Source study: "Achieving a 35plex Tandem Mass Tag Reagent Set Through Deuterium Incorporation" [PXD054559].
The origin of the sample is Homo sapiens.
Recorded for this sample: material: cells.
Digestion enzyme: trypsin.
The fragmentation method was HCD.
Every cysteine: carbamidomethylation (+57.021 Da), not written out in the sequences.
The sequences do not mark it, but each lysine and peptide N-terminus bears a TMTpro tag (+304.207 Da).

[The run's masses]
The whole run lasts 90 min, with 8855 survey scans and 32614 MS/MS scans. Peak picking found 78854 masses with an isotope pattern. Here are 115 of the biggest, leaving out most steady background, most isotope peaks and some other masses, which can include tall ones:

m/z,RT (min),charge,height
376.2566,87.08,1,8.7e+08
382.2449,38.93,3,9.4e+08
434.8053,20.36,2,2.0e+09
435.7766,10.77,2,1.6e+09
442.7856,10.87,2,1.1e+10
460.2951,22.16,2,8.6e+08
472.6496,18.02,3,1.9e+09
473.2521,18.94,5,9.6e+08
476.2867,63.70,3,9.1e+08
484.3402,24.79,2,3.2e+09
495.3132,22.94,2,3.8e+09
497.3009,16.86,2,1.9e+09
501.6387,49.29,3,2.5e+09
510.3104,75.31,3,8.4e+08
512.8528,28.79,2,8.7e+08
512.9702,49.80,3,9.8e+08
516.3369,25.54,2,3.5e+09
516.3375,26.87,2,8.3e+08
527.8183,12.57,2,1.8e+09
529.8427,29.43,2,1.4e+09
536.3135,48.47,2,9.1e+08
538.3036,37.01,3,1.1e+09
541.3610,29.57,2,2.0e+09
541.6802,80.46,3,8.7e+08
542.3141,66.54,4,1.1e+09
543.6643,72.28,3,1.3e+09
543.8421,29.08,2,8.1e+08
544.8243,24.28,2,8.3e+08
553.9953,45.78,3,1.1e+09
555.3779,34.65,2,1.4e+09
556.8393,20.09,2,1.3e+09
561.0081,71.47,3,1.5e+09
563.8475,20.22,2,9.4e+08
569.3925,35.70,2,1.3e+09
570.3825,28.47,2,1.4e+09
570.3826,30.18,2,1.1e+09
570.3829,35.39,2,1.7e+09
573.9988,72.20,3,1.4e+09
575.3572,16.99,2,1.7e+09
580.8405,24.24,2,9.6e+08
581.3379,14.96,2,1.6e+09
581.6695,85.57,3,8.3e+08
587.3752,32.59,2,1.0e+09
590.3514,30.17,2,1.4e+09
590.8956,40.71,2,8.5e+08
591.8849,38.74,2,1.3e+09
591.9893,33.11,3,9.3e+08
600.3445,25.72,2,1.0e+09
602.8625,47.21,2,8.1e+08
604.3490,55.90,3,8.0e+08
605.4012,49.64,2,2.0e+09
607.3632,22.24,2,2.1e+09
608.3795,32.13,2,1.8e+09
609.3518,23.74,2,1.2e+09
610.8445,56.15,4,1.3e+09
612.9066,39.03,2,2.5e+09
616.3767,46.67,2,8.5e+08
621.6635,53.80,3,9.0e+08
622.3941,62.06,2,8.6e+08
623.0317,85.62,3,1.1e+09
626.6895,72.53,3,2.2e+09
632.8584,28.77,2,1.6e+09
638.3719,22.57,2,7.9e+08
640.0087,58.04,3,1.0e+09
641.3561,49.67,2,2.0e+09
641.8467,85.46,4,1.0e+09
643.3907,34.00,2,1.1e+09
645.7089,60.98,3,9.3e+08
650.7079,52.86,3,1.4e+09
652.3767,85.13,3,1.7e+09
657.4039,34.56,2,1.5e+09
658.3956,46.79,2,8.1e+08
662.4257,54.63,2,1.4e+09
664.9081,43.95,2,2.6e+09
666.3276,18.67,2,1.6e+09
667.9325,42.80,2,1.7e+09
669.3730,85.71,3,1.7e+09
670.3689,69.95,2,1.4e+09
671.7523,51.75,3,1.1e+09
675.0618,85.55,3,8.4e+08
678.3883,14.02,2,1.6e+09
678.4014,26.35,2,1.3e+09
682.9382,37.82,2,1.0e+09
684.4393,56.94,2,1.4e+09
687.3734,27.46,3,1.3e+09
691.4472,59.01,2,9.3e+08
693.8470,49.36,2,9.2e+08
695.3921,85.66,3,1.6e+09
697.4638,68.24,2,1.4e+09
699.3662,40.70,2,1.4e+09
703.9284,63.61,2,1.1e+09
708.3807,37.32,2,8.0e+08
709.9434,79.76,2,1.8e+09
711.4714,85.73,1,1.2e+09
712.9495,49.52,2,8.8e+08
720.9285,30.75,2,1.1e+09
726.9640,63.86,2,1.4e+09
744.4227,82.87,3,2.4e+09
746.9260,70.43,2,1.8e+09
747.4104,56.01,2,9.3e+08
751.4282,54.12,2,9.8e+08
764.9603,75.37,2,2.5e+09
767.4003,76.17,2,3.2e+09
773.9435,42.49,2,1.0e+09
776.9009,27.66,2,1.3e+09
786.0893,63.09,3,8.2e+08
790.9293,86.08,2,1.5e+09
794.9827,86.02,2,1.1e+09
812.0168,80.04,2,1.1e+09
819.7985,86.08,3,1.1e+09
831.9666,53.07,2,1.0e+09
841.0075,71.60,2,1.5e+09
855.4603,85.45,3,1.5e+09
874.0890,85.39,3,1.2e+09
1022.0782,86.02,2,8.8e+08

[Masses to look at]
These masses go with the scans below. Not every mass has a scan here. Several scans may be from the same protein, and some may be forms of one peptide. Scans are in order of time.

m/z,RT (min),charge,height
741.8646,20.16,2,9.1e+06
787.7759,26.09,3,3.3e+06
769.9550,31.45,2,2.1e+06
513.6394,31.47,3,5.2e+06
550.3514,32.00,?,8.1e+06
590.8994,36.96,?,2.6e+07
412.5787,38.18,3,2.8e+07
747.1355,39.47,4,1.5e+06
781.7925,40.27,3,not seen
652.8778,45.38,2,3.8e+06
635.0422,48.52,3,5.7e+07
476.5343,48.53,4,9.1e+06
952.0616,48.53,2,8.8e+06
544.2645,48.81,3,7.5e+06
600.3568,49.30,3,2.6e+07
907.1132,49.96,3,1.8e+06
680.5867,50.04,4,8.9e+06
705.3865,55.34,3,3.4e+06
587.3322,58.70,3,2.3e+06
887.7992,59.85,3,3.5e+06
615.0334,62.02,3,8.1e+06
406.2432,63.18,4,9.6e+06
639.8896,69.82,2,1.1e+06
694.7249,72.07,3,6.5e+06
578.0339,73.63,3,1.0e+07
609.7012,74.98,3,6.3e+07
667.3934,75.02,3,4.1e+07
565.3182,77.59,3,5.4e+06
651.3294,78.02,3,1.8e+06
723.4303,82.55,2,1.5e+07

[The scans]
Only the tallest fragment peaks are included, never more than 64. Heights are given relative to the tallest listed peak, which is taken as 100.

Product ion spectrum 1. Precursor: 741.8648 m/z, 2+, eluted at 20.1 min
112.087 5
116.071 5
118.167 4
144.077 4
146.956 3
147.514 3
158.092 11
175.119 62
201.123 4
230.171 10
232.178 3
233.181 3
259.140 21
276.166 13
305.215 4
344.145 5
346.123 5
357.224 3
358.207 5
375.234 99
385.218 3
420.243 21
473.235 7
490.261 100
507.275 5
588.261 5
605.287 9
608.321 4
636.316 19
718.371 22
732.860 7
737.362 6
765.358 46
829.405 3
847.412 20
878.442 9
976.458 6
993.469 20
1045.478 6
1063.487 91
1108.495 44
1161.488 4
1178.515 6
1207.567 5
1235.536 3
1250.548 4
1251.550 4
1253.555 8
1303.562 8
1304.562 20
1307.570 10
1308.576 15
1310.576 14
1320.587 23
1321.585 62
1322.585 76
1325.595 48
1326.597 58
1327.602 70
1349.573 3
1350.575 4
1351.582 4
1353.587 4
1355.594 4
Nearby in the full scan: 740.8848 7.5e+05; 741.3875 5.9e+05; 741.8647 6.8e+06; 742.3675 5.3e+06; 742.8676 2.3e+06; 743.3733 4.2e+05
Top candidate: DSEEIDDVTR
Confidence: very high
Not ruled out: none
Source protein: RNA-binding motif protein, X-linked 2 (RBMX2, Q9Y388)
Peak identities: immonium R-NH3 112.087; y1-NH3 158.092; y1 175.119; int(VT) 201.123; y2-NH3 259.140; y2 276.166; cleaved tag 305.215; int(IDD) 344.145; int(SEE) 346.123; y3-H2O 357.224; y3-NH3 358.207; y3 375.234; b1 420.243; y4-NH3 473.235; y4 490.261; b2 507.275; y5-NH3 588.261; y5 605.287; a3 608.321; b3 636.316; y6 718.371; prec-H2O 2+ 732.860; a4 737.362; b4 765.358; y7-H2O 829.405; y7 847.412; b5 878.442; y8 976.458; b6 993.469; y9-H2O 1045.478; y9 1063.487; b7 1108.495; b8 1207.567

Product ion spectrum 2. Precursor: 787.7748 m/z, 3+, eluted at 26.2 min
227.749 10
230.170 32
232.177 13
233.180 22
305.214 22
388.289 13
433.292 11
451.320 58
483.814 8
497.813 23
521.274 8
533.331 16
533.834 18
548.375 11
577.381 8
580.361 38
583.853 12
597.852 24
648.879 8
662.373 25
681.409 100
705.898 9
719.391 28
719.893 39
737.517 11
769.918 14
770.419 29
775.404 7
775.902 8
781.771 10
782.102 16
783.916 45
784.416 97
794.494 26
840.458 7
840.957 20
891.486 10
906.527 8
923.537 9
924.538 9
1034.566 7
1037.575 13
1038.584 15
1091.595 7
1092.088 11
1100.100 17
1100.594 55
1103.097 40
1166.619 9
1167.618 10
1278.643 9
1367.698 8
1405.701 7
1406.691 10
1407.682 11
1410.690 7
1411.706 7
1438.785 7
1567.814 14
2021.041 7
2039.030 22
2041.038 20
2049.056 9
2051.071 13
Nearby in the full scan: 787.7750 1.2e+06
Top candidate: KQEAEENEITEK isolated at M+1
Confidence: moderate
Not ruled out: KQEAEEN[Deamidated]EITEK [very low]
Source protein: Ubiquitin carboxyl-terminal hydrolase 8 (USP8, P40818)
Peak identities for the first candidate: cleaved tag 305.214; b2 2+ 433.292; y1 451.320; b3 2+ 497.813; b4 2+ 533.331; b4 2+ 13C 533.834; y2 580.361; b5 2+ 597.852; b6 2+ 662.373; y3 681.409; b7 2+ 719.391; b7 2+ 13C 719.893; b1 737.517; b8-NH3 2+ 775.404; b8-NH3 2+ 13C 775.902; prec-NH3 3+ 781.771; prec-NH3 3+ 13C 782.102; b8 2+ 783.916; b8 2+ 13C 784.416; y4 794.494; b9 2+ 840.458; b9 2+ 13C 840.957; y5 923.537; y5 13C 924.538; y6 1037.575; y6 13C 1038.584; y7 1166.619; y7 13C 1167.618; y8-NH3 1278.643

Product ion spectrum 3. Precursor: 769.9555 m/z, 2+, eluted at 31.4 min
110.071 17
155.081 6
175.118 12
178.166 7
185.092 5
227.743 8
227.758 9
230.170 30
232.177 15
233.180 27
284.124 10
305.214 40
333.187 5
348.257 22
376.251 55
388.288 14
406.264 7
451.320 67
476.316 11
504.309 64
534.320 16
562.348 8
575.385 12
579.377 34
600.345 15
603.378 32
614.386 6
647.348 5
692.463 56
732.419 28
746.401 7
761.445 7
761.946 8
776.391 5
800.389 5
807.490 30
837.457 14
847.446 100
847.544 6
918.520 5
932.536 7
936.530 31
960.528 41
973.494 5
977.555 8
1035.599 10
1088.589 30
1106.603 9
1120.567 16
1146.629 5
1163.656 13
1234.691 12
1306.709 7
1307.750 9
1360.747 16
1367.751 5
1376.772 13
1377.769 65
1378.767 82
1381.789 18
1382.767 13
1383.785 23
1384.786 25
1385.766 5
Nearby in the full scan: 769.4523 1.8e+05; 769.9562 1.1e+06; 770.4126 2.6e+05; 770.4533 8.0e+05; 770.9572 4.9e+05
Top candidate: AQVEDLQK
Confidence: very high
Not ruled out: none
Source protein: Protein Hook homolog 2 (HOOK2, Q96ED9)
Peak identities: cleaved tag 305.214; a1 348.257; b1 376.251; y1 451.320; a2 476.316; b2 504.309; y2-NH3 562.348; a3 575.385; y2 579.377; b3 603.378; y3 692.463; b4 732.419; prec-NH3 2+ 761.445; prec-NH3 2+ 13C 761.946; y4 807.490; b5 847.446; y5-H2O 918.520; a6 932.536; y5 936.530; b6 960.528; y6 1035.599; b7 1088.589; y7-NH3 1146.629; y7 1163.656

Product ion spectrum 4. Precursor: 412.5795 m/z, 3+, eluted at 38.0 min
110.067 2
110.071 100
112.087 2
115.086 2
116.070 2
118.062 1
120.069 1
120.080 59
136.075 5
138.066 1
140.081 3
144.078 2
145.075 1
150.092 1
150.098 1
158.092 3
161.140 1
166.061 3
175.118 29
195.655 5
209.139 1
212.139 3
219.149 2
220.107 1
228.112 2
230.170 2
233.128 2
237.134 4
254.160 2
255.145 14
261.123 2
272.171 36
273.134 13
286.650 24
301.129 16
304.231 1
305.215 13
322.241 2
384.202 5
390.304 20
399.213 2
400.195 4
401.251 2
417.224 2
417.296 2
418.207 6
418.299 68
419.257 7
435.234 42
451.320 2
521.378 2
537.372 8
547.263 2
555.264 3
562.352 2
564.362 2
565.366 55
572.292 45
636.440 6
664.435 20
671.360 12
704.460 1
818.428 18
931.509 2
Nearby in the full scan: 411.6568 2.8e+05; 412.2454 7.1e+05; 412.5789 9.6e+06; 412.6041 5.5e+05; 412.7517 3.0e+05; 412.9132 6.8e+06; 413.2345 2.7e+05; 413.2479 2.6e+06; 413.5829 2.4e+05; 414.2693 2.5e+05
Top candidate: IFVHYPR
Confidence: very high
Not ruled out: none
Source protein: Evolutionarily conserved signaling intermediate in Toll pathway, mitochondrial (ECSIT, Q9BQ95)
Peak identities: immonium H 110.071; immonium R-NH3 112.087; immonium F 120.080; immonium Y 136.075; y1-NH3 158.092; y1 175.118; int(VH-CO) 209.139; int(YP-CO) 233.128; int(VH) 237.134; y2-H2O 254.160; y2-NH3 255.145; int(YP) 261.123; y2 272.171; int(HY-CO) 273.134; y4 2+ 286.650; int(HY) 301.129; cleaved tag 305.215; int(FVH) 384.202; a1 390.304; int(VHY) 400.195; b4 2+ 401.251; y3-H2O 417.224; y3-NH3 418.207; b1 418.299; y3 435.234; a2 537.372; int(FVHY) 547.263; y4-NH3 555.264; b2 565.366; y4 572.292; a3 636.440; b3 664.435; y5 671.360; y6 818.428

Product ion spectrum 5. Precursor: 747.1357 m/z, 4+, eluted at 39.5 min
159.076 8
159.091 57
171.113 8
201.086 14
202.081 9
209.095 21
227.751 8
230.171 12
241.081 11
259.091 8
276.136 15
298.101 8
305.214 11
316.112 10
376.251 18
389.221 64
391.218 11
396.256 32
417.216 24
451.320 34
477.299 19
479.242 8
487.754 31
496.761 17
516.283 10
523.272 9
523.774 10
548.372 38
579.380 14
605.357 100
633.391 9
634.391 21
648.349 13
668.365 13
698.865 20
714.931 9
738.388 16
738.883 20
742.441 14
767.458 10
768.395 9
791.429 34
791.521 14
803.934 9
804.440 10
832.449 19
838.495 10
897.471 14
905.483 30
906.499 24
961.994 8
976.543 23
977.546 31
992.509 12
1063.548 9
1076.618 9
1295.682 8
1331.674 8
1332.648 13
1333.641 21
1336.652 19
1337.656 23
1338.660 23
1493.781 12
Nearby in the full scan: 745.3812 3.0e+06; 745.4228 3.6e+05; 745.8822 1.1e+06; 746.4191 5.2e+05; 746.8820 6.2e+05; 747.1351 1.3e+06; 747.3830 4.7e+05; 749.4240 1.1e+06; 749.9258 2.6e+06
Top candidate: ATQWNSAEEGLPTNSTSDSRPK isolated at M+1
Confidence: very high
Not ruled out: none
Source protein: 1-phosphatidylinositol 3-phosphate 5-kinase (PIKFYVE, Q9Y2I7)
Peak identities: int(SA) 159.076; immonium W 159.091; int(GL) 171.113; int(AE) 201.086; int(NS) 202.081; int(EE-H2O) 241.081; int(EE) 259.091; int(EEG-H2O) 298.101; cleaved tag 305.214; int(EEG) 316.112; b1 376.251; y4 2+ 396.256; y1 451.320; b2 477.299; y2 548.372; b3 605.357; y9 2+ 648.349; y10 2+ 698.865; y11-H2O 2+ 738.388; y11-NH3 2+ 738.883; b4 791.429; y12 2+ 803.934; y12 2+ 13C 804.440; y13 2+ 832.449; b5 905.483; y6-NH3 976.543; y6-NH3 13C 977.546; b6 992.509; b7 1063.548; y9 1295.682; y11 1493.781

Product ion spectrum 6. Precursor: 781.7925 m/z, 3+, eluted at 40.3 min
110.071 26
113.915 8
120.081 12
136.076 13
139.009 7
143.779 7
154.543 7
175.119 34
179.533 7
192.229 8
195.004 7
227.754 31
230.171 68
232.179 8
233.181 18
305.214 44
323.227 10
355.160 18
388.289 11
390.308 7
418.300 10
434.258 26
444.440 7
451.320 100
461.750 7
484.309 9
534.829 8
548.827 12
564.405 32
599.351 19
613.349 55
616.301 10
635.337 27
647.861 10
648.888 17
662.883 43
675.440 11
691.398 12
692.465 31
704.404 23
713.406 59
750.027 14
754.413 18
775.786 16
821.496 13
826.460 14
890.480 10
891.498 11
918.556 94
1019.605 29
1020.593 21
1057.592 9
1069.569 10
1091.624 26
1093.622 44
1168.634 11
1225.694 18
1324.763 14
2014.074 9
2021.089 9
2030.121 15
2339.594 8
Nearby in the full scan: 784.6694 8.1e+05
Top candidate: ETKEEVTPEQLK
Confidence: very high
Not ruled out: none
Source protein: Probable U3 small nucleolar RNA-associated protein 11 (UTP11, Q9Y3A2)
Peak identities: cleaved tag 305.214; int(PEQ) 355.160; b1 434.258; y1 451.320; b3 2+ 484.309; b4 2+ 548.827; y2 564.405; b5 2+ 613.349; b6 2+ 662.883; y3-NH3 675.440; int(KEE) 691.398; y3 692.465; b7-H2O 2+ 704.404; b7 2+ 713.406; prec-H2O 3+ 775.786; y4 821.496; b9 2+ 826.460; b10 2+ 890.480; y5 918.556; y6 1019.605; b5 1225.694; b6 1324.763

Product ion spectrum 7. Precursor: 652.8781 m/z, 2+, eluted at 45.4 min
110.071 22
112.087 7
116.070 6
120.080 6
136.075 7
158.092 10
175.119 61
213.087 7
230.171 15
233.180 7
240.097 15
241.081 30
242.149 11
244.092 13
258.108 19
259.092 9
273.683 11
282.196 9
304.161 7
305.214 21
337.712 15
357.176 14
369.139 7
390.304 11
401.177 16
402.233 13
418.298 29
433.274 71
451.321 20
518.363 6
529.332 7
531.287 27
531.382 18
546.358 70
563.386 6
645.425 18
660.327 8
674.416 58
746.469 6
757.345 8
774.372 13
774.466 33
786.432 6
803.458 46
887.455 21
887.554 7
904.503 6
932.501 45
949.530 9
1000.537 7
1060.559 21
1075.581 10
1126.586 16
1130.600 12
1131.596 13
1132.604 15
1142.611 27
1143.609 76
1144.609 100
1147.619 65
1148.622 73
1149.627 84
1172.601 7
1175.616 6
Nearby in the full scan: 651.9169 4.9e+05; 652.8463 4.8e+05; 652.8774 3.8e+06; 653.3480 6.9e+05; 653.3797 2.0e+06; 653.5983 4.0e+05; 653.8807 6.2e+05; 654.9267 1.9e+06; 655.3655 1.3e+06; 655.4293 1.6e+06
Top candidate: LINELNER
Confidence: very high
Not ruled out: none
Source protein: RNA-binding motif protein, X-linked 2 (RBMX2, Q9Y388)
Peak identities: immonium R-NH3 112.087; y1-NH3 158.092; y1 175.119; y2 304.161; cleaved tag 305.214; a1 390.304; y3-NH3 401.177; b1 418.298; y4 531.287; b2 531.382; b3 645.425; y5 660.327; a4 746.469; y6-NH3 757.345; y6 774.372; b4 774.466; y7 887.455; b5 887.554

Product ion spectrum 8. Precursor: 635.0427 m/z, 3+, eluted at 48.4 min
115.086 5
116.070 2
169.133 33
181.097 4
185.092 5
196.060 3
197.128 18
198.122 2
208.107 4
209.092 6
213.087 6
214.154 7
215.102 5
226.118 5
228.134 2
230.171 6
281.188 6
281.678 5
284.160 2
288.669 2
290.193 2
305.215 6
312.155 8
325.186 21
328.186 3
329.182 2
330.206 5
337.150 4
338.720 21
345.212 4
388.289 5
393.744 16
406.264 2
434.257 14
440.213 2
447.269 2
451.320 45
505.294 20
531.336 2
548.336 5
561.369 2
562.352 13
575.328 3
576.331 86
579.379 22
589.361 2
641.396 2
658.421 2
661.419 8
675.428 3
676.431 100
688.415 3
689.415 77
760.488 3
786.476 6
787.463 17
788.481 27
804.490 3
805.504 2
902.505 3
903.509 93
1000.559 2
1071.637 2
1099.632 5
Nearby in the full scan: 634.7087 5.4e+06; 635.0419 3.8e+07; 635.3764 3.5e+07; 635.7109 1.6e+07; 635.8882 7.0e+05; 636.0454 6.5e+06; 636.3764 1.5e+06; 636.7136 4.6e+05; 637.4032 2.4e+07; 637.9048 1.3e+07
Top candidate: EAAIVDPVQPQK
Confidence: very high
Not ruled out: none
Source protein: Hydroxyacylglutathione hydrolase, mitochondrial (HAGH, Q16775)
Peak identities: int(PV-CO) 169.133; int(DP-CO) 185.092; int(PV) 197.128; int(QP-CO) 198.122; int(DP) 213.087; int(VD) 215.102; int(QP) 226.118; int(VQ) 228.134; y2-NH3 2+ 281.678; y2 2+ 290.193; cleaved tag 305.215; int(VDP) 312.155; int(PVQ) 325.186; int(IVD) 328.186; y3-NH3 2+ 330.206; y3 2+ 338.720; a1 406.264; b1 434.257; int(DPVQ) 440.213; y1 451.320; b2 505.294; a3 548.336; y2-H2O 561.369; y2-NH3 562.352; b3 576.331; y2 579.379; y3-H2O 658.421; a4 661.419; y3 676.431; b4 689.415; a5 760.488; y4-H2O 786.476; y4-NH3 787.463; b5 788.481; y4 804.490; b6 903.509; b7 1000.559; a8 1071.637; b8 1099.632

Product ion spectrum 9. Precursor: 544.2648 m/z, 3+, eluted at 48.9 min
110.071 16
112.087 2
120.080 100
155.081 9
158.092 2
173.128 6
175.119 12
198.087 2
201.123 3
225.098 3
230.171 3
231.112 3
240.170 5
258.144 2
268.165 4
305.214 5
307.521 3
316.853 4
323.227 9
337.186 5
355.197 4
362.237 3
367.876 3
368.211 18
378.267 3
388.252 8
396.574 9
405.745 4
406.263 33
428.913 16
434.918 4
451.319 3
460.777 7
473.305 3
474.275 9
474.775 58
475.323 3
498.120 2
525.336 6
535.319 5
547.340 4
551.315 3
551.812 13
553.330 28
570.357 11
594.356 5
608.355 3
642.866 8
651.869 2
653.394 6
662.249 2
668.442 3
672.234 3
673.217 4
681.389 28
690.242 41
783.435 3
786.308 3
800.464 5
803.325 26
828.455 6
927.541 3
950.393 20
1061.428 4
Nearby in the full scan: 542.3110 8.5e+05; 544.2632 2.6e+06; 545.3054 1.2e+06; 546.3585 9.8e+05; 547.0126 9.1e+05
Top candidate: not identified

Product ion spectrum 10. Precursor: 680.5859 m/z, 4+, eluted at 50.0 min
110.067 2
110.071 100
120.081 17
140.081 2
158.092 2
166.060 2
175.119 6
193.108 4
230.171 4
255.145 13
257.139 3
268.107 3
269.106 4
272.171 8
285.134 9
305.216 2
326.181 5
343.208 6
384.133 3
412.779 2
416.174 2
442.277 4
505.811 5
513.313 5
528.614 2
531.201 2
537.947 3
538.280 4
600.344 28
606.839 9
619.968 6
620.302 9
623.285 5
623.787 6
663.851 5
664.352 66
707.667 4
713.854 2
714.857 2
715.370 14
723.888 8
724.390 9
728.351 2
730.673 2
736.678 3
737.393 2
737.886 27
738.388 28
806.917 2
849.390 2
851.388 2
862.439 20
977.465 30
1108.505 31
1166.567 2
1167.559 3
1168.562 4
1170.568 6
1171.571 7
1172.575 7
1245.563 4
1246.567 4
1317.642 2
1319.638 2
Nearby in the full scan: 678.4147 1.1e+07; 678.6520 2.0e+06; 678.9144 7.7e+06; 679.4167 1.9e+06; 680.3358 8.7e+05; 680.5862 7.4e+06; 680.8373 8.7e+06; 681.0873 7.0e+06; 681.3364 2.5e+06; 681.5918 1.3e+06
Top candidate: SKGESDDFHMDFDSAVAPR
Confidence: very high
Not ruled out: none
Source protein: DNA topoisomerase 2-alpha (TOP2A, P11388)
Peak identities: immonium H 110.071; immonium F 120.081; y1-NH3 158.092; y1 175.119; y2-NH3 255.145; int(FH-CO) 257.139; int(HM) 269.106; y2 272.171; int(FH) 285.134; cleaved tag 305.216; y3-NH3 326.181; y3 343.208; int(HMD) 384.133; b2 2+ 412.779; int(FHM) 416.174; y4 442.277; b4 2+ 505.811; y5 513.313; int(DFHM) 531.201; b9 3+ 537.947; b9 3+ 13C 538.280; y6 600.344; b6 2+ 606.839; b11 3+ 619.968; b11 3+ 13C 620.302; y11 2+ 623.285; y11 2+ 13C 623.787; b7 2+ 664.352; y7 715.370; b8 2+ 737.886; b8 2+ 13C 738.388; y8 862.439; y9 977.465; y10 1108.505; y11 1245.563; y11 13C 1246.567

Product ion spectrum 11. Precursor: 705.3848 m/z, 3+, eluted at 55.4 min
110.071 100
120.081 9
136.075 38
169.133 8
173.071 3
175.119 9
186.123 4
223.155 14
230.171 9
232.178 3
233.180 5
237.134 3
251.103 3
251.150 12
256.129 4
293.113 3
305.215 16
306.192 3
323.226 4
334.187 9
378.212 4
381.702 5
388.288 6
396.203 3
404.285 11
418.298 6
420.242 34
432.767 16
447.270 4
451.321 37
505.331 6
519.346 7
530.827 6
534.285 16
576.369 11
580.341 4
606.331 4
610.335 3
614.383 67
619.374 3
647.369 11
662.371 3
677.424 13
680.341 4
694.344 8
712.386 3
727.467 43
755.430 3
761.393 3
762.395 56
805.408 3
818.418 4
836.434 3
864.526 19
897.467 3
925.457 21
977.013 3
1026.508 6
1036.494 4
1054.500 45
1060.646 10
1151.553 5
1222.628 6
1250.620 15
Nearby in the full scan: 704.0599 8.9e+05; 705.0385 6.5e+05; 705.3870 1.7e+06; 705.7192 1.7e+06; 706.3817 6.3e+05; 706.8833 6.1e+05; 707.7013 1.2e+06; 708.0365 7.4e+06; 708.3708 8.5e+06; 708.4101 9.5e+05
Top candidate: N[Deamidated]NIDYEPVHLYK
Confidence: very high
Not ruled out: none
Source protein: 5'-nucleotidase domain-containing protein 3 (NT5DC3, Q86UY8)
Peak identities: immonium H 110.071; immonium Y 136.075; int(HL-CO) 223.155; int(VH) 237.134; int(HL) 251.150; int(YE) 293.113; cleaved tag 305.215; int(PVH) 334.187; b1 420.242; y4 2+ 432.767; int(PVHL) 447.270; y1 451.321; y6 2+ 530.827; b2 534.285; int(PVHLY) 610.335; y2 614.383; a3 619.374; b3 647.369; b9 2+ 694.344; y3 727.467; b4 762.395; y4 864.526; a5 897.467; b5 925.457; a6 1026.508; b6-H2O 1036.494; b6 1054.500; y6 1060.646; b7 1151.553; a8 1222.628; b8 1250.620

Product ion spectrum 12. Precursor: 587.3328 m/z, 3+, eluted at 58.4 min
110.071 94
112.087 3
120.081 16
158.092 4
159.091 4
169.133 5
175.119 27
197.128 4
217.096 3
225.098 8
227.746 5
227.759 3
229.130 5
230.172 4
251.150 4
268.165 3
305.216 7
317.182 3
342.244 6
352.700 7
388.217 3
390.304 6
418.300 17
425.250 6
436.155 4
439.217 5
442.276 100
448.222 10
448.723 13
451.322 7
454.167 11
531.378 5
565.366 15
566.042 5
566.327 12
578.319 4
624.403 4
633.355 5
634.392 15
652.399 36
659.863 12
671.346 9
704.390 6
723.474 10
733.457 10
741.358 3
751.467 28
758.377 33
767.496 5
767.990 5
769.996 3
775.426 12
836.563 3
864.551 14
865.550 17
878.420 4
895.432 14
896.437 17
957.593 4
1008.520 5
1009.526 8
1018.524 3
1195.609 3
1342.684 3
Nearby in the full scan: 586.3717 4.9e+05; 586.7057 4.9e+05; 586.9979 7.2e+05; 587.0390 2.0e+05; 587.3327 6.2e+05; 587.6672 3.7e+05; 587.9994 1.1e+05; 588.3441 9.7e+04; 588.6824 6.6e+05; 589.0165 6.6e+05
Top candidate: IFSVIHSNDPVAR isolated at M+1
Confidence: very high
Not ruled out: none
Source protein: Integrator complex subunit 7 (INTS7, Q9NVH2)
Peak identities: immonium H 110.071; immonium R-NH3 112.087; immonium F 120.081; y1-NH3 158.092; int(PV-CO) 169.133; y1 175.119; int(PV) 197.128; int(HS) 225.098; y2-NH3 229.130; int(IH) 251.150; int(PVA) 268.165; cleaved tag 305.216; a1 390.304; b1 418.300; y4-NH3 425.250; y8-H2O 2+ 439.217; y4 442.276; y8 2+ 448.222; y8 2+ 13C 448.723; int(HSND) 454.167; b2 565.366; a3 624.403; b3-H2O 634.392; b3 652.399; y6 671.346; a4 723.474; b4-H2O 733.457; y7-NH3 741.358; b4 751.467; y7 758.377; b5 864.551; b5 13C 865.550; y8 895.432; y8 13C 896.437; y9 1008.520; y9 13C 1009.526

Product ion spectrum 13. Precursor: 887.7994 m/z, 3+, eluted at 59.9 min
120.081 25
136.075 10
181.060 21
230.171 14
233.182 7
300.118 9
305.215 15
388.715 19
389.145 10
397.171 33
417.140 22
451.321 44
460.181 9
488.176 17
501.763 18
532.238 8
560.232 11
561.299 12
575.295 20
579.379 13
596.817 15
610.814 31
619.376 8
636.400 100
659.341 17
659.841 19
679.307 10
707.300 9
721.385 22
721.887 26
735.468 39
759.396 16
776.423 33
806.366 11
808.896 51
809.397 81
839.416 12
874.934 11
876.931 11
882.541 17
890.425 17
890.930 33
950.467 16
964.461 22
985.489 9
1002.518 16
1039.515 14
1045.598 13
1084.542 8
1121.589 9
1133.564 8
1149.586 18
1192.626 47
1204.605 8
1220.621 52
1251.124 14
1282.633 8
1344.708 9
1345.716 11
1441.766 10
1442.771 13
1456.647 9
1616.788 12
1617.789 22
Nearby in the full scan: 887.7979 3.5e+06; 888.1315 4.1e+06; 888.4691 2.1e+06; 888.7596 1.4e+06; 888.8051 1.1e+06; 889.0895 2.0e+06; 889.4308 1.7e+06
Top candidate: AERDPEFAPPSDYFVGQK
Confidence: very high
Not ruled out: none
Source protein: Coiled-coil domain-containing protein 174 (CCDC174, Q6PII3)
Peak identities: immonium F 120.081; immonium Y 136.075; int(PSD) 300.118; cleaved tag 305.215; b4 2+ 388.715; int(PPSD) 397.171; y1 451.321; b6 2+ 501.763; int(PPSDY) 560.232; b7 2+ 575.295; y2 579.379; b8 2+ 610.814; y3-NH3 619.376; y3 636.400; b9 2+ 659.341; b9 2+ 13C 659.841; int(PPSDYF) 707.300; y10 2+ 721.385; y10 2+ 13C 721.887; y4 735.468; b4-NH3 759.396; b4 776.423; b12 2+ 808.896; b12 2+ 13C 809.397; y5 882.541; b13 2+ 890.425; b13 2+ 13C 890.930; b6-NH3 985.489; b6 1002.518; y6 1045.598; a7 1121.589; b7 1149.586; a8 1192.626; b8 1220.621; y9 1344.708; y9 13C 1345.716; y10 1441.766; y10 13C 1442.771; b12 1616.788; b12 13C 1617.789

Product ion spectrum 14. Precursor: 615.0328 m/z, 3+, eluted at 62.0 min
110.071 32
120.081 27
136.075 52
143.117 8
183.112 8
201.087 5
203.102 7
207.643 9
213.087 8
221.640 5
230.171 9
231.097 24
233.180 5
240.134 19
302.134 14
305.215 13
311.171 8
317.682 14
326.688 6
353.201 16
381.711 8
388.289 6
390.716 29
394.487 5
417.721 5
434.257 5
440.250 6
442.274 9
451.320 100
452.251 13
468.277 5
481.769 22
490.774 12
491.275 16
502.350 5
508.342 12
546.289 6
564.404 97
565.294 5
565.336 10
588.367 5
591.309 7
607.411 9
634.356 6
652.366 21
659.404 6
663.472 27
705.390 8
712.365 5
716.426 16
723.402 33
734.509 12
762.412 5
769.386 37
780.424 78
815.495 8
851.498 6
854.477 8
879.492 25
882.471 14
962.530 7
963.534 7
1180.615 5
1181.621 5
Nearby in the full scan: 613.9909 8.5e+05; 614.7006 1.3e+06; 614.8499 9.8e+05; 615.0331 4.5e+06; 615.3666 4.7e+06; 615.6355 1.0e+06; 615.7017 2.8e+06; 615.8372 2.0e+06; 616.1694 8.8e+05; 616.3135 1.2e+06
Top candidate: M[Oxidation]LSAGVTEAVLK
Confidence: very high
Not ruled out: none
Source protein: Rap1 GTPase-GDP dissociation stimulator 1 (RAP1GDS1, P52306)
Peak identities: int(EA) 201.087; int(TE-CO) 203.102; int(TE-H2O) 213.087; int(TE) 231.097; int(TEA) 302.134; cleaved tag 305.215; y1 451.320; b1 452.251; y2 564.404; b2 565.336; b3-CH4SO 588.367; b3-H2O 634.356; b3 652.366; b4-CH4SO 659.404; y3 663.472; b4-H2O 705.390; b5-CH4SO 716.426; b4 723.402; y4 734.509; b5-H2O 762.412; b5 780.424; b6-CH4SO 815.495; a6 851.498; b6 879.492; b7-H2O 962.530; b7-H2O 13C 963.534; b9 1180.615; b9 13C 1181.621

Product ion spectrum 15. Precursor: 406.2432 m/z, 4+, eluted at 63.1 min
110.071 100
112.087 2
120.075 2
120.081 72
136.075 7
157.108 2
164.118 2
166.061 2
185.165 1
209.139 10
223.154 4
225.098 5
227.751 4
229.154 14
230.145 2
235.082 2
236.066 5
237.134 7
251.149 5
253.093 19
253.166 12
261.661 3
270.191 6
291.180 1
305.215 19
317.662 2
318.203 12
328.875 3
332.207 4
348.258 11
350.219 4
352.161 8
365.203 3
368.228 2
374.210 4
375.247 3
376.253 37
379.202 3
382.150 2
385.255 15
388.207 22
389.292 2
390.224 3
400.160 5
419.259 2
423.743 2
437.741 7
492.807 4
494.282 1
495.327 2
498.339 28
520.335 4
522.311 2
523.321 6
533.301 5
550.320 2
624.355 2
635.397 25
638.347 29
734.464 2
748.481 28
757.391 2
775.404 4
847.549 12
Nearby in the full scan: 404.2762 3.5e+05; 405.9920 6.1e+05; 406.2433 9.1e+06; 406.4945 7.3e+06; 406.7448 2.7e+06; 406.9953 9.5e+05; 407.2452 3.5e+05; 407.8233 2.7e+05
Top candidate: AFDHVLHLRPL
Confidence: very high
Not ruled out: none
Source protein: Nucleolar protein 6 (NOL6, Q9H6R4)
Peak identities: immonium H 110.071; immonium R-NH3 112.087; immonium F 120.081; int(HV-CO) 209.139; int(LH-CO) 223.154; int(DH-CO) 225.098; y2 229.154; int(HV) 237.134; int(LH) 251.149; int(DH) 253.093; int(LR) 270.191; cleaved tag 305.215; y5 2+ 318.203; y8 3+ 328.875; a1 348.258; int(HVL) 350.219; int(DHV) 352.161; y3-NH3 368.228; b1 376.253; b4-H2O 2+ 379.202; y3 385.255; b4 2+ 388.207; int(FDH) 400.160; b5 2+ 437.741; y8 2+ 492.807; b6 2+ 494.282; a2 495.327; y4 498.339; int(LHLR) 520.335; b2 523.321; y9 2+ 550.320; y5 635.397; b3 638.347; y6 748.481; b4-H2O 757.391; b4 775.404; y7 847.549

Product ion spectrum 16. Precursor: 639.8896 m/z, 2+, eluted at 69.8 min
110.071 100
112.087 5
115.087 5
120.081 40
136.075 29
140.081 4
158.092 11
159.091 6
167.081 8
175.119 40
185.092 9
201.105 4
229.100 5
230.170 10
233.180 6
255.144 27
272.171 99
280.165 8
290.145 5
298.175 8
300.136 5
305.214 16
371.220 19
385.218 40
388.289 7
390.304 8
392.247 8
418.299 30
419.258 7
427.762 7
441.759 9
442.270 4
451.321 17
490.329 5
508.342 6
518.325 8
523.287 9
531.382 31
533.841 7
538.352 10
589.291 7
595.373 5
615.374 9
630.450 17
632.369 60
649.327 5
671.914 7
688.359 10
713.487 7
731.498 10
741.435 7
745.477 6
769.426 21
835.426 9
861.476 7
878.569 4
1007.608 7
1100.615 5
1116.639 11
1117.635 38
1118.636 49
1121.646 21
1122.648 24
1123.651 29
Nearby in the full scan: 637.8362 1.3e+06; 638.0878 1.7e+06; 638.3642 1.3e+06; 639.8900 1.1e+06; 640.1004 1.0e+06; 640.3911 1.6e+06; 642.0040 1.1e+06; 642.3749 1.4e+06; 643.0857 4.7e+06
Top candidate: LLVTFEPR
Confidence: very high
Not ruled out: none
Source protein: DNA-binding protein SMUBP-2 (IGHMBP2, P38935)
Peak identities: immonium R-NH3 112.087; immonium F 120.081; y1-NH3 158.092; y1 175.119; y2-NH3 255.144; y2 272.171; cleaved tag 305.214; a1 390.304; b1 418.299; b2 531.382; b3 630.450; y5 649.327; b4-H2O 713.487; b4 731.498; y7 861.476; b5 878.569; b6 1007.608

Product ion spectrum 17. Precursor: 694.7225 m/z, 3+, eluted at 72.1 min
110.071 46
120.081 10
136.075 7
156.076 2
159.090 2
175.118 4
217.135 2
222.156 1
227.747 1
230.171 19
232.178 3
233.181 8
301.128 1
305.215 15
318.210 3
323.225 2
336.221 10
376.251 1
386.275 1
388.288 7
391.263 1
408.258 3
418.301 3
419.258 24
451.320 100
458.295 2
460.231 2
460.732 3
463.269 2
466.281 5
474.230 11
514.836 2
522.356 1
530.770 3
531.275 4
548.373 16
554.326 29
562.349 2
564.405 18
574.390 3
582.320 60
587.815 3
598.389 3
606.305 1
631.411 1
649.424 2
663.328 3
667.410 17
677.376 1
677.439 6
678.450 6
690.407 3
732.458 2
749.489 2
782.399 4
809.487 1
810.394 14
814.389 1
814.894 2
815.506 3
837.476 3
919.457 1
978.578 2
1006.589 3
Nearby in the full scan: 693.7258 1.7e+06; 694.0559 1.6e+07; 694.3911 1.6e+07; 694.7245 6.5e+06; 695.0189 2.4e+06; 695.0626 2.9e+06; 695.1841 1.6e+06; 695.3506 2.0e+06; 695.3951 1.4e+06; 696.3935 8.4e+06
Top candidate: ADDGFHLLLM[Oxidation]TPK
Confidence: very high
Not ruled out: none
Source protein: Nucleolar protein 6 (NOL6, Q9H6R4)
Peak identities: immonium H 110.071; immonium F 120.081; cleaved tag 305.215; b1 376.251; y1 451.320; b6 2+ 474.230; b7 2+ 530.770; b7 2+ 13C 531.275; y2 548.373; b3 606.305; y3-H2O 631.411; y3 649.424; b4 663.328; y4-CH4SO 732.458; a5 782.399; b5 810.394

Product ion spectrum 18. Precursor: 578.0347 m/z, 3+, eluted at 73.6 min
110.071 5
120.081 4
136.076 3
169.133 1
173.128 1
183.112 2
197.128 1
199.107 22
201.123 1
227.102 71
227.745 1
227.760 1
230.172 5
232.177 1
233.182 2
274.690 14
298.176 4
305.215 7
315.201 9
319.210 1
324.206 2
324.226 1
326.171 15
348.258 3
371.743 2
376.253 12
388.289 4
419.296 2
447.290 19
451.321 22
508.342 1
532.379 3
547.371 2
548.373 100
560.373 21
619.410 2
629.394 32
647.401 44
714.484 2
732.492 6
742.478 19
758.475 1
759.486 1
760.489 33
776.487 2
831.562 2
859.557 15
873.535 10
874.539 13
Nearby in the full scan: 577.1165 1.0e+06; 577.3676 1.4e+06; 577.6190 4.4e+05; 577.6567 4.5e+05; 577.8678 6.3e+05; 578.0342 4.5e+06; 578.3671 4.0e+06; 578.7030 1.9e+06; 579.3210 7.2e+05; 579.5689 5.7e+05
Top candidate: AAISLVPEVPK
Confidence: very high
Not ruled out: none
Source protein: VPS35 endosomal protein-sorting factor-like (VPS35L, Q7Z3J2)
Peak identities: int(VP-CO) 169.133; int(IS-CO) 173.128; int(IS-H2O) 183.112; int(VP) 197.128; int(PE-CO) 199.107; int(IS) 201.123; int(PE) 227.102; y2 2+ 274.690; cleaved tag 305.215; y3 2+ 324.226; int(VPE) 326.171; a1 348.258; b1 376.253; a2 419.296; b2 447.290; y1 451.321; a3 532.379; y2 548.373; b3 560.373; a4 619.410; b4-H2O 629.394; b4 647.401; a5 732.492; b5-H2O 742.478; y4-H2O 758.475; b5 760.489; y4 776.487; a6 831.562; b6 859.557; y5 873.535

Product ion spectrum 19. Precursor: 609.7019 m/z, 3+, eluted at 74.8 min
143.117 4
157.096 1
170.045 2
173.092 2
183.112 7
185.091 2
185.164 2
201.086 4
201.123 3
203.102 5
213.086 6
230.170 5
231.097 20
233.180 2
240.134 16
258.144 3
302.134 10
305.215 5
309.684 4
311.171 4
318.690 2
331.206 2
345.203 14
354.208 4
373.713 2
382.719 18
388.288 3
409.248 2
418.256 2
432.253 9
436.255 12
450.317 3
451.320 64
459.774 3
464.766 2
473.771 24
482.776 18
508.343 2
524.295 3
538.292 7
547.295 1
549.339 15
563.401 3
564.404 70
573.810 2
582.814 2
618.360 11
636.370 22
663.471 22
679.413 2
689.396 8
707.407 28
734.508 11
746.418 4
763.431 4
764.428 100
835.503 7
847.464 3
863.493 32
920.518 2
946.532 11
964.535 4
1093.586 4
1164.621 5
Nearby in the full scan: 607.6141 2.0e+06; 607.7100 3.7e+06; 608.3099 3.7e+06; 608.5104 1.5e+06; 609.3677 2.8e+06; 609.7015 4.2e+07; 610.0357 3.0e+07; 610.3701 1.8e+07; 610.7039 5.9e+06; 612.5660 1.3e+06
Compared with scan 14, this peptide measures about 15.99 Da lighter. The peaks in common include scan 14's y1, y2, y3 and y4. Shifted by that mass: that scan's b1 to 436.255, b2 to 549.339, b3 to 636.370, b4 to 707.407, b5 to 764.428.
Top candidate: MLSAGVTEAVLK
Confidence: very high
Not ruled out: none
Source protein: Rap1 GTPase-GDP dissociation stimulator 1 (RAP1GDS1, P52306)
Peak identities: int(GV) 157.096; int(EA-CO) 173.092; int(LS-H2O) 183.112; int(EA) 201.086; int(LS) 201.123; int(TE-CO) 203.102; int(TE-H2O) 213.086; int(TE) 231.097; int(GVT-H2O) 240.134; int(GVT) 258.144; int(TEA) 302.134; cleaved tag 305.215; b1 436.255; y1 451.320; b2 549.339; y2 564.404; b3-H2O 618.360; b3 636.370; y3 663.471; a4 679.413; b4-H2O 689.396; b4 707.407; y4 734.508; b5-H2O 746.418; b5 764.428; a6 835.503; b6 863.493; b7-H2O 946.532; b7 964.535; b8 1093.586; b9 1164.621

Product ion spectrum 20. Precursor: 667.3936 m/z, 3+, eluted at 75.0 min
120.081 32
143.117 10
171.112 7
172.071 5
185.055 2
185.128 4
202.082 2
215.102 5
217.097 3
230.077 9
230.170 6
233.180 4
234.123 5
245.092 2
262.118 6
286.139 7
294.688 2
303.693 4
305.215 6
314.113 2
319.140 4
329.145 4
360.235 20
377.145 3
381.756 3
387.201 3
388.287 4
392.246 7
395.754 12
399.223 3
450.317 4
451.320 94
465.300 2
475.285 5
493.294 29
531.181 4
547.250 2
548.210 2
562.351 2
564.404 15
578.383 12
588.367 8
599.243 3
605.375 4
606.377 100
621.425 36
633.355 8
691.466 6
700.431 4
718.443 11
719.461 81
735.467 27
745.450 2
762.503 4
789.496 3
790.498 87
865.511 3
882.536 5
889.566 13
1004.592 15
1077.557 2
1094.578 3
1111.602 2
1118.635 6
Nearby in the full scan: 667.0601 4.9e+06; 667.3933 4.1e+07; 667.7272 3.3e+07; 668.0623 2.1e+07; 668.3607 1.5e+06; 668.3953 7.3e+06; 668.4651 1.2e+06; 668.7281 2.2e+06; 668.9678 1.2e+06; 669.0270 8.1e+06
Top candidate: STILAVDNFNGIK
Confidence: very high
Not ruled out: none
Source protein: RNA-binding motif protein, X-linked 2 (RBMX2, Q9Y388)
Peak identities: immonium F 120.081; int(AV-CO) 143.117; int(AV) 171.112; int(NG) 172.071; int(LA) 185.128; int(DN-CO) 202.082; int(VD) 215.102; int(DN) 230.077; int(NF-CO) 234.123; int(NF) 262.118; int(AVD) 286.139; cleaved tag 305.215; int(FNG) 319.140; int(VDN) 329.145; int(DNF) 377.145; b1 392.246; int(LAVD) 399.223; y1 451.320; a2 465.300; b2-H2O 475.285; b2 493.294; y2 564.404; a3 578.383; b3-H2O 588.367; b3 606.377; y3 621.425; a4 691.466; y4-NH3 718.443; b4 719.461; y4 735.467; a5 762.503; b5 790.498; y5-NH3 865.511; y5 882.536; b6 889.566; b7 1004.592; y7-NH3 1094.578; y7 1111.602; b8 1118.635

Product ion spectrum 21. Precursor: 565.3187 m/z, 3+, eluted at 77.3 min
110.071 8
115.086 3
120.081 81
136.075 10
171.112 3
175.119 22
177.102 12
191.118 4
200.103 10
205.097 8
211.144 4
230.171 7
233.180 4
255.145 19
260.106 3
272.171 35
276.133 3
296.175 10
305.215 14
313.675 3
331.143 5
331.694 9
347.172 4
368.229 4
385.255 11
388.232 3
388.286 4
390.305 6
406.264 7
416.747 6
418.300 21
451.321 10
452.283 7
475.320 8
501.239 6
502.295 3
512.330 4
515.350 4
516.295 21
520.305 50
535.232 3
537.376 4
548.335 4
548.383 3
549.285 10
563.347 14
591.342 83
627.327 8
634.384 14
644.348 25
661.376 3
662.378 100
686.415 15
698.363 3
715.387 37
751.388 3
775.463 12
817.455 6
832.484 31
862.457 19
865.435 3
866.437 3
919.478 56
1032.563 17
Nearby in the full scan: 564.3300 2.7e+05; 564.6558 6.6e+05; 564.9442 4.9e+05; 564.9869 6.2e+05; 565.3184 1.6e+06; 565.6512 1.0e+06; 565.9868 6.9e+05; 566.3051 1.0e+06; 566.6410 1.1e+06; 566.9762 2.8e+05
Top candidate: TNAALGFAQMLPR
Confidence: very high
Not ruled out: none
Source protein: Mitochondrial inner membrane m-AAA protease component paraplegin (SPG7, Q9UQ90)
Peak identities: immonium F 120.081; int(LG) 171.112; y1 175.119; int(GF-CO) 177.102; int(AQ) 200.103; int(GF) 205.097; int(LP) 211.144; y2-NH3 255.145; int(QM) 260.106; y2 272.171; int(GFA) 276.133; cleaved tag 305.215; int(AQM) 331.143; int(FAQ) 347.172; y3-NH3 368.229; y3 385.255; b1 406.264; b2-H2O 502.295; y4 516.295; b2 520.305; a3 563.347; b3 591.342; y5-NH3 627.327; a4 634.384; y5 644.348; b4 662.378; y6-NH3 698.363; y6 715.387; b5 775.463; b6 832.484; y7 862.457; y8 919.478; y9 1032.563

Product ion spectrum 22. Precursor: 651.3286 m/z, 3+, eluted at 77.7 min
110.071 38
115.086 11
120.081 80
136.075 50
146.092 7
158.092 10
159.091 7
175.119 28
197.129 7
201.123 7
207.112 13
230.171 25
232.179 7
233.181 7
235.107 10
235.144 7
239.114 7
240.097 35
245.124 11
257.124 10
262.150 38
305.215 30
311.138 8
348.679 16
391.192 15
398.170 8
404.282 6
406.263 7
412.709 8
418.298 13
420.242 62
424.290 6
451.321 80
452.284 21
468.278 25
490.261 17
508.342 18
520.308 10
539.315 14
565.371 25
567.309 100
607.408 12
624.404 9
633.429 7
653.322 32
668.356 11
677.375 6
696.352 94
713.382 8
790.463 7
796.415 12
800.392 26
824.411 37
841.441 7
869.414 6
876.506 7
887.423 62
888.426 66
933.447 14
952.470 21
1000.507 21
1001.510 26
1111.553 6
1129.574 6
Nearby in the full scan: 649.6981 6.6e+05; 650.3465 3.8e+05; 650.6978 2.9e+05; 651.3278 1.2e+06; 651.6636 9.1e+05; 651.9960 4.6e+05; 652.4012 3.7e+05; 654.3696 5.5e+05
Top candidate: DFEQQLSFYVESR
Confidence: very high
Not ruled out: none
Source protein: VPS35 endosomal protein-sorting factor-like (VPS35L, Q7Z3J2)
Peak identities: immonium F 120.081; immonium Y 136.075; y1-NH3 158.092; y1 175.119; int(LS) 201.123; int(SF-CO) 207.112; int(SF) 235.107; y2-NH3 245.124; int(QQ) 257.124; y2 262.150; cleaved tag 305.215; int(FY) 311.138; y3 391.192; int(SFY) 398.170; b1 420.242; y4 490.261; a2 539.315; b2 567.309; y5 653.322; a3 668.356; b3 696.352; a4 796.415; y6 800.392; b4 824.411; y7-H2O 869.414; y7 887.423; y7 13C 888.426; b5 952.470; y8 1000.507; y8 13C 1001.510

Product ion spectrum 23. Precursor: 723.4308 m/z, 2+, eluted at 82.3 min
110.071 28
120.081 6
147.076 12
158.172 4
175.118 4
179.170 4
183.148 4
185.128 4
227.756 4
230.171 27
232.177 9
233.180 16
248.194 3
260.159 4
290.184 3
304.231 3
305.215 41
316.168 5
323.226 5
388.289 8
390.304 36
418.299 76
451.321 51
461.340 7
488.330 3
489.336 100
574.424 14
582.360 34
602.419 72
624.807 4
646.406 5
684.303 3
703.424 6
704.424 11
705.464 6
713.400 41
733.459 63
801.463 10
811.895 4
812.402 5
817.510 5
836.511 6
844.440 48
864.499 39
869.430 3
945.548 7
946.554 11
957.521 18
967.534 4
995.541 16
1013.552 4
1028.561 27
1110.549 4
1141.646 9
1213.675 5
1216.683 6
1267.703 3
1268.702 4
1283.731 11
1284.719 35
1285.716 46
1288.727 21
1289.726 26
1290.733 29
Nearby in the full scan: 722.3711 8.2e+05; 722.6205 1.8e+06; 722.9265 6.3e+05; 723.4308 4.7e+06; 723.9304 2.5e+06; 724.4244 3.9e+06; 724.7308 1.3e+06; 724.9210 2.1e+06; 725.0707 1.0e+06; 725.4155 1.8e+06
Top candidate: LAIMMMK
Confidence: very high
Not ruled out: none
Source protein: Pescadillo homolog (PES1, O00541)
Peak identities: int(AI) 185.128; cleaved tag 305.215; int(AIM) 316.168; a1 390.304; b1 418.299; y1 451.321; a2 461.340; b2 489.336; a3 574.424; y2 582.360; b3 602.419; a4 705.464; y3 713.400; b4 733.459; a5 836.511; y4 844.440; b5 864.499; y5 957.521; b6 995.541; y6 1028.561

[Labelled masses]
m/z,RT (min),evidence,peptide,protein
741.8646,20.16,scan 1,DSEEIDDVTR,RBMX2
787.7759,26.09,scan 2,KQEAEENEITEK isolated at M+1 (uncertain),USP8
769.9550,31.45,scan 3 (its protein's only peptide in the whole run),AQVEDLQK,HOOK2 (rests on one peptide)
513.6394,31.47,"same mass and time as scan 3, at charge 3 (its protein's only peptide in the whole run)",AQVEDLQK,HOOK2 (rests on one peptide)
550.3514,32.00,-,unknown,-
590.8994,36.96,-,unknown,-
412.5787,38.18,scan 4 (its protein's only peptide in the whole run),IFVHYPR,ECSIT (rests on one peptide)
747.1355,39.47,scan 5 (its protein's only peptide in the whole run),ATQWNSAEEGLPTNSTSDSRPK isolated at M+1,PIKFYVE (rests on one peptide)
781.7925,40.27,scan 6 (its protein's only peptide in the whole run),ETKEEVTPEQLK,UTP11 (rests on one peptide)
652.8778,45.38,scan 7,LINELNER,RBMX2
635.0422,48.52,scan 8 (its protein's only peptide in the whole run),EAAIVDPVQPQK,HAGH (rests on one peptide)
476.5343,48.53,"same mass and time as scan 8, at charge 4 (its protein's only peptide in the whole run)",EAAIVDPVQPQK,HAGH (rests on one peptide)
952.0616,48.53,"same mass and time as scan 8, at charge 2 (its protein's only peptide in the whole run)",EAAIVDPVQPQK,HAGH (rests on one peptide)
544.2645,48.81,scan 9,unknown,-
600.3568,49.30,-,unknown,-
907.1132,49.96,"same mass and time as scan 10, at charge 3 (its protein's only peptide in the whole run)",SKGESDDFHMDFDSAVAPR,TOP2A (rests on one peptide)
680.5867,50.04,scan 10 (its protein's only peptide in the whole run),SKGESDDFHMDFDSAVAPR,TOP2A (rests on one peptide)
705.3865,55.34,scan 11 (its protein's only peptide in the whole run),N[Deamidated]NIDYEPVHLYK,NT5DC3 (rests on one peptide)
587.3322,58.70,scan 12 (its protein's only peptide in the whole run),IFSVIHSNDPVAR isolated at M+1,INTS7 (rests on one peptide)
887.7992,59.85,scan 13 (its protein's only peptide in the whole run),AERDPEFAPPSDYFVGQK,CCDC174 (rests on one peptide)
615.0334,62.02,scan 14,M[Oxidation]LSAGVTEAVLK,RAP1GDS1
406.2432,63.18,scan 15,AFDHVLHLRPL,NOL6
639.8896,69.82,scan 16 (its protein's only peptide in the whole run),LLVTFEPR,IGHMBP2 (rests on one peptide)
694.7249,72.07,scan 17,ADDGFHLLLM[Oxidation]TPK,NOL6
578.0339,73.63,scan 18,AAISLVPEVPK,VPS35L
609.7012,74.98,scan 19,MLSAGVTEAVLK,RAP1GDS1
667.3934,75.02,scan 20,STILAVDNFNGIK,RBMX2
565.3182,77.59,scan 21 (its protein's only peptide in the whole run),TNAALGFAQMLPR,SPG7 (rests on one peptide)
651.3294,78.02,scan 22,DFEQQLSFYVESR,VPS35L
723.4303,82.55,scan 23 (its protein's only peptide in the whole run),LAIMMMK,PES1 (rests on one peptide)

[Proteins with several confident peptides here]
- Scans 1, 7 and 20: 3 peptides of RNA-binding motif protein, X-linked 2 (RBMX2, Q9Y388). These scans cover residues 9-16, 89-101 and 120-129 of its 322 residues.
- Scans 15 and 17: 2 peptides of Nucleolar protein 6 (NOL6, Q9H6R4). These scans cover residues 452-464 and 469-479 of its 1146 residues.
- Scans 18 and 22: 2 peptides of VPS35 endosomal protein-sorting factor-like (VPS35L, Q7Z3J2). These scans cover residues 649-661 and 747-757 of its 963 residues.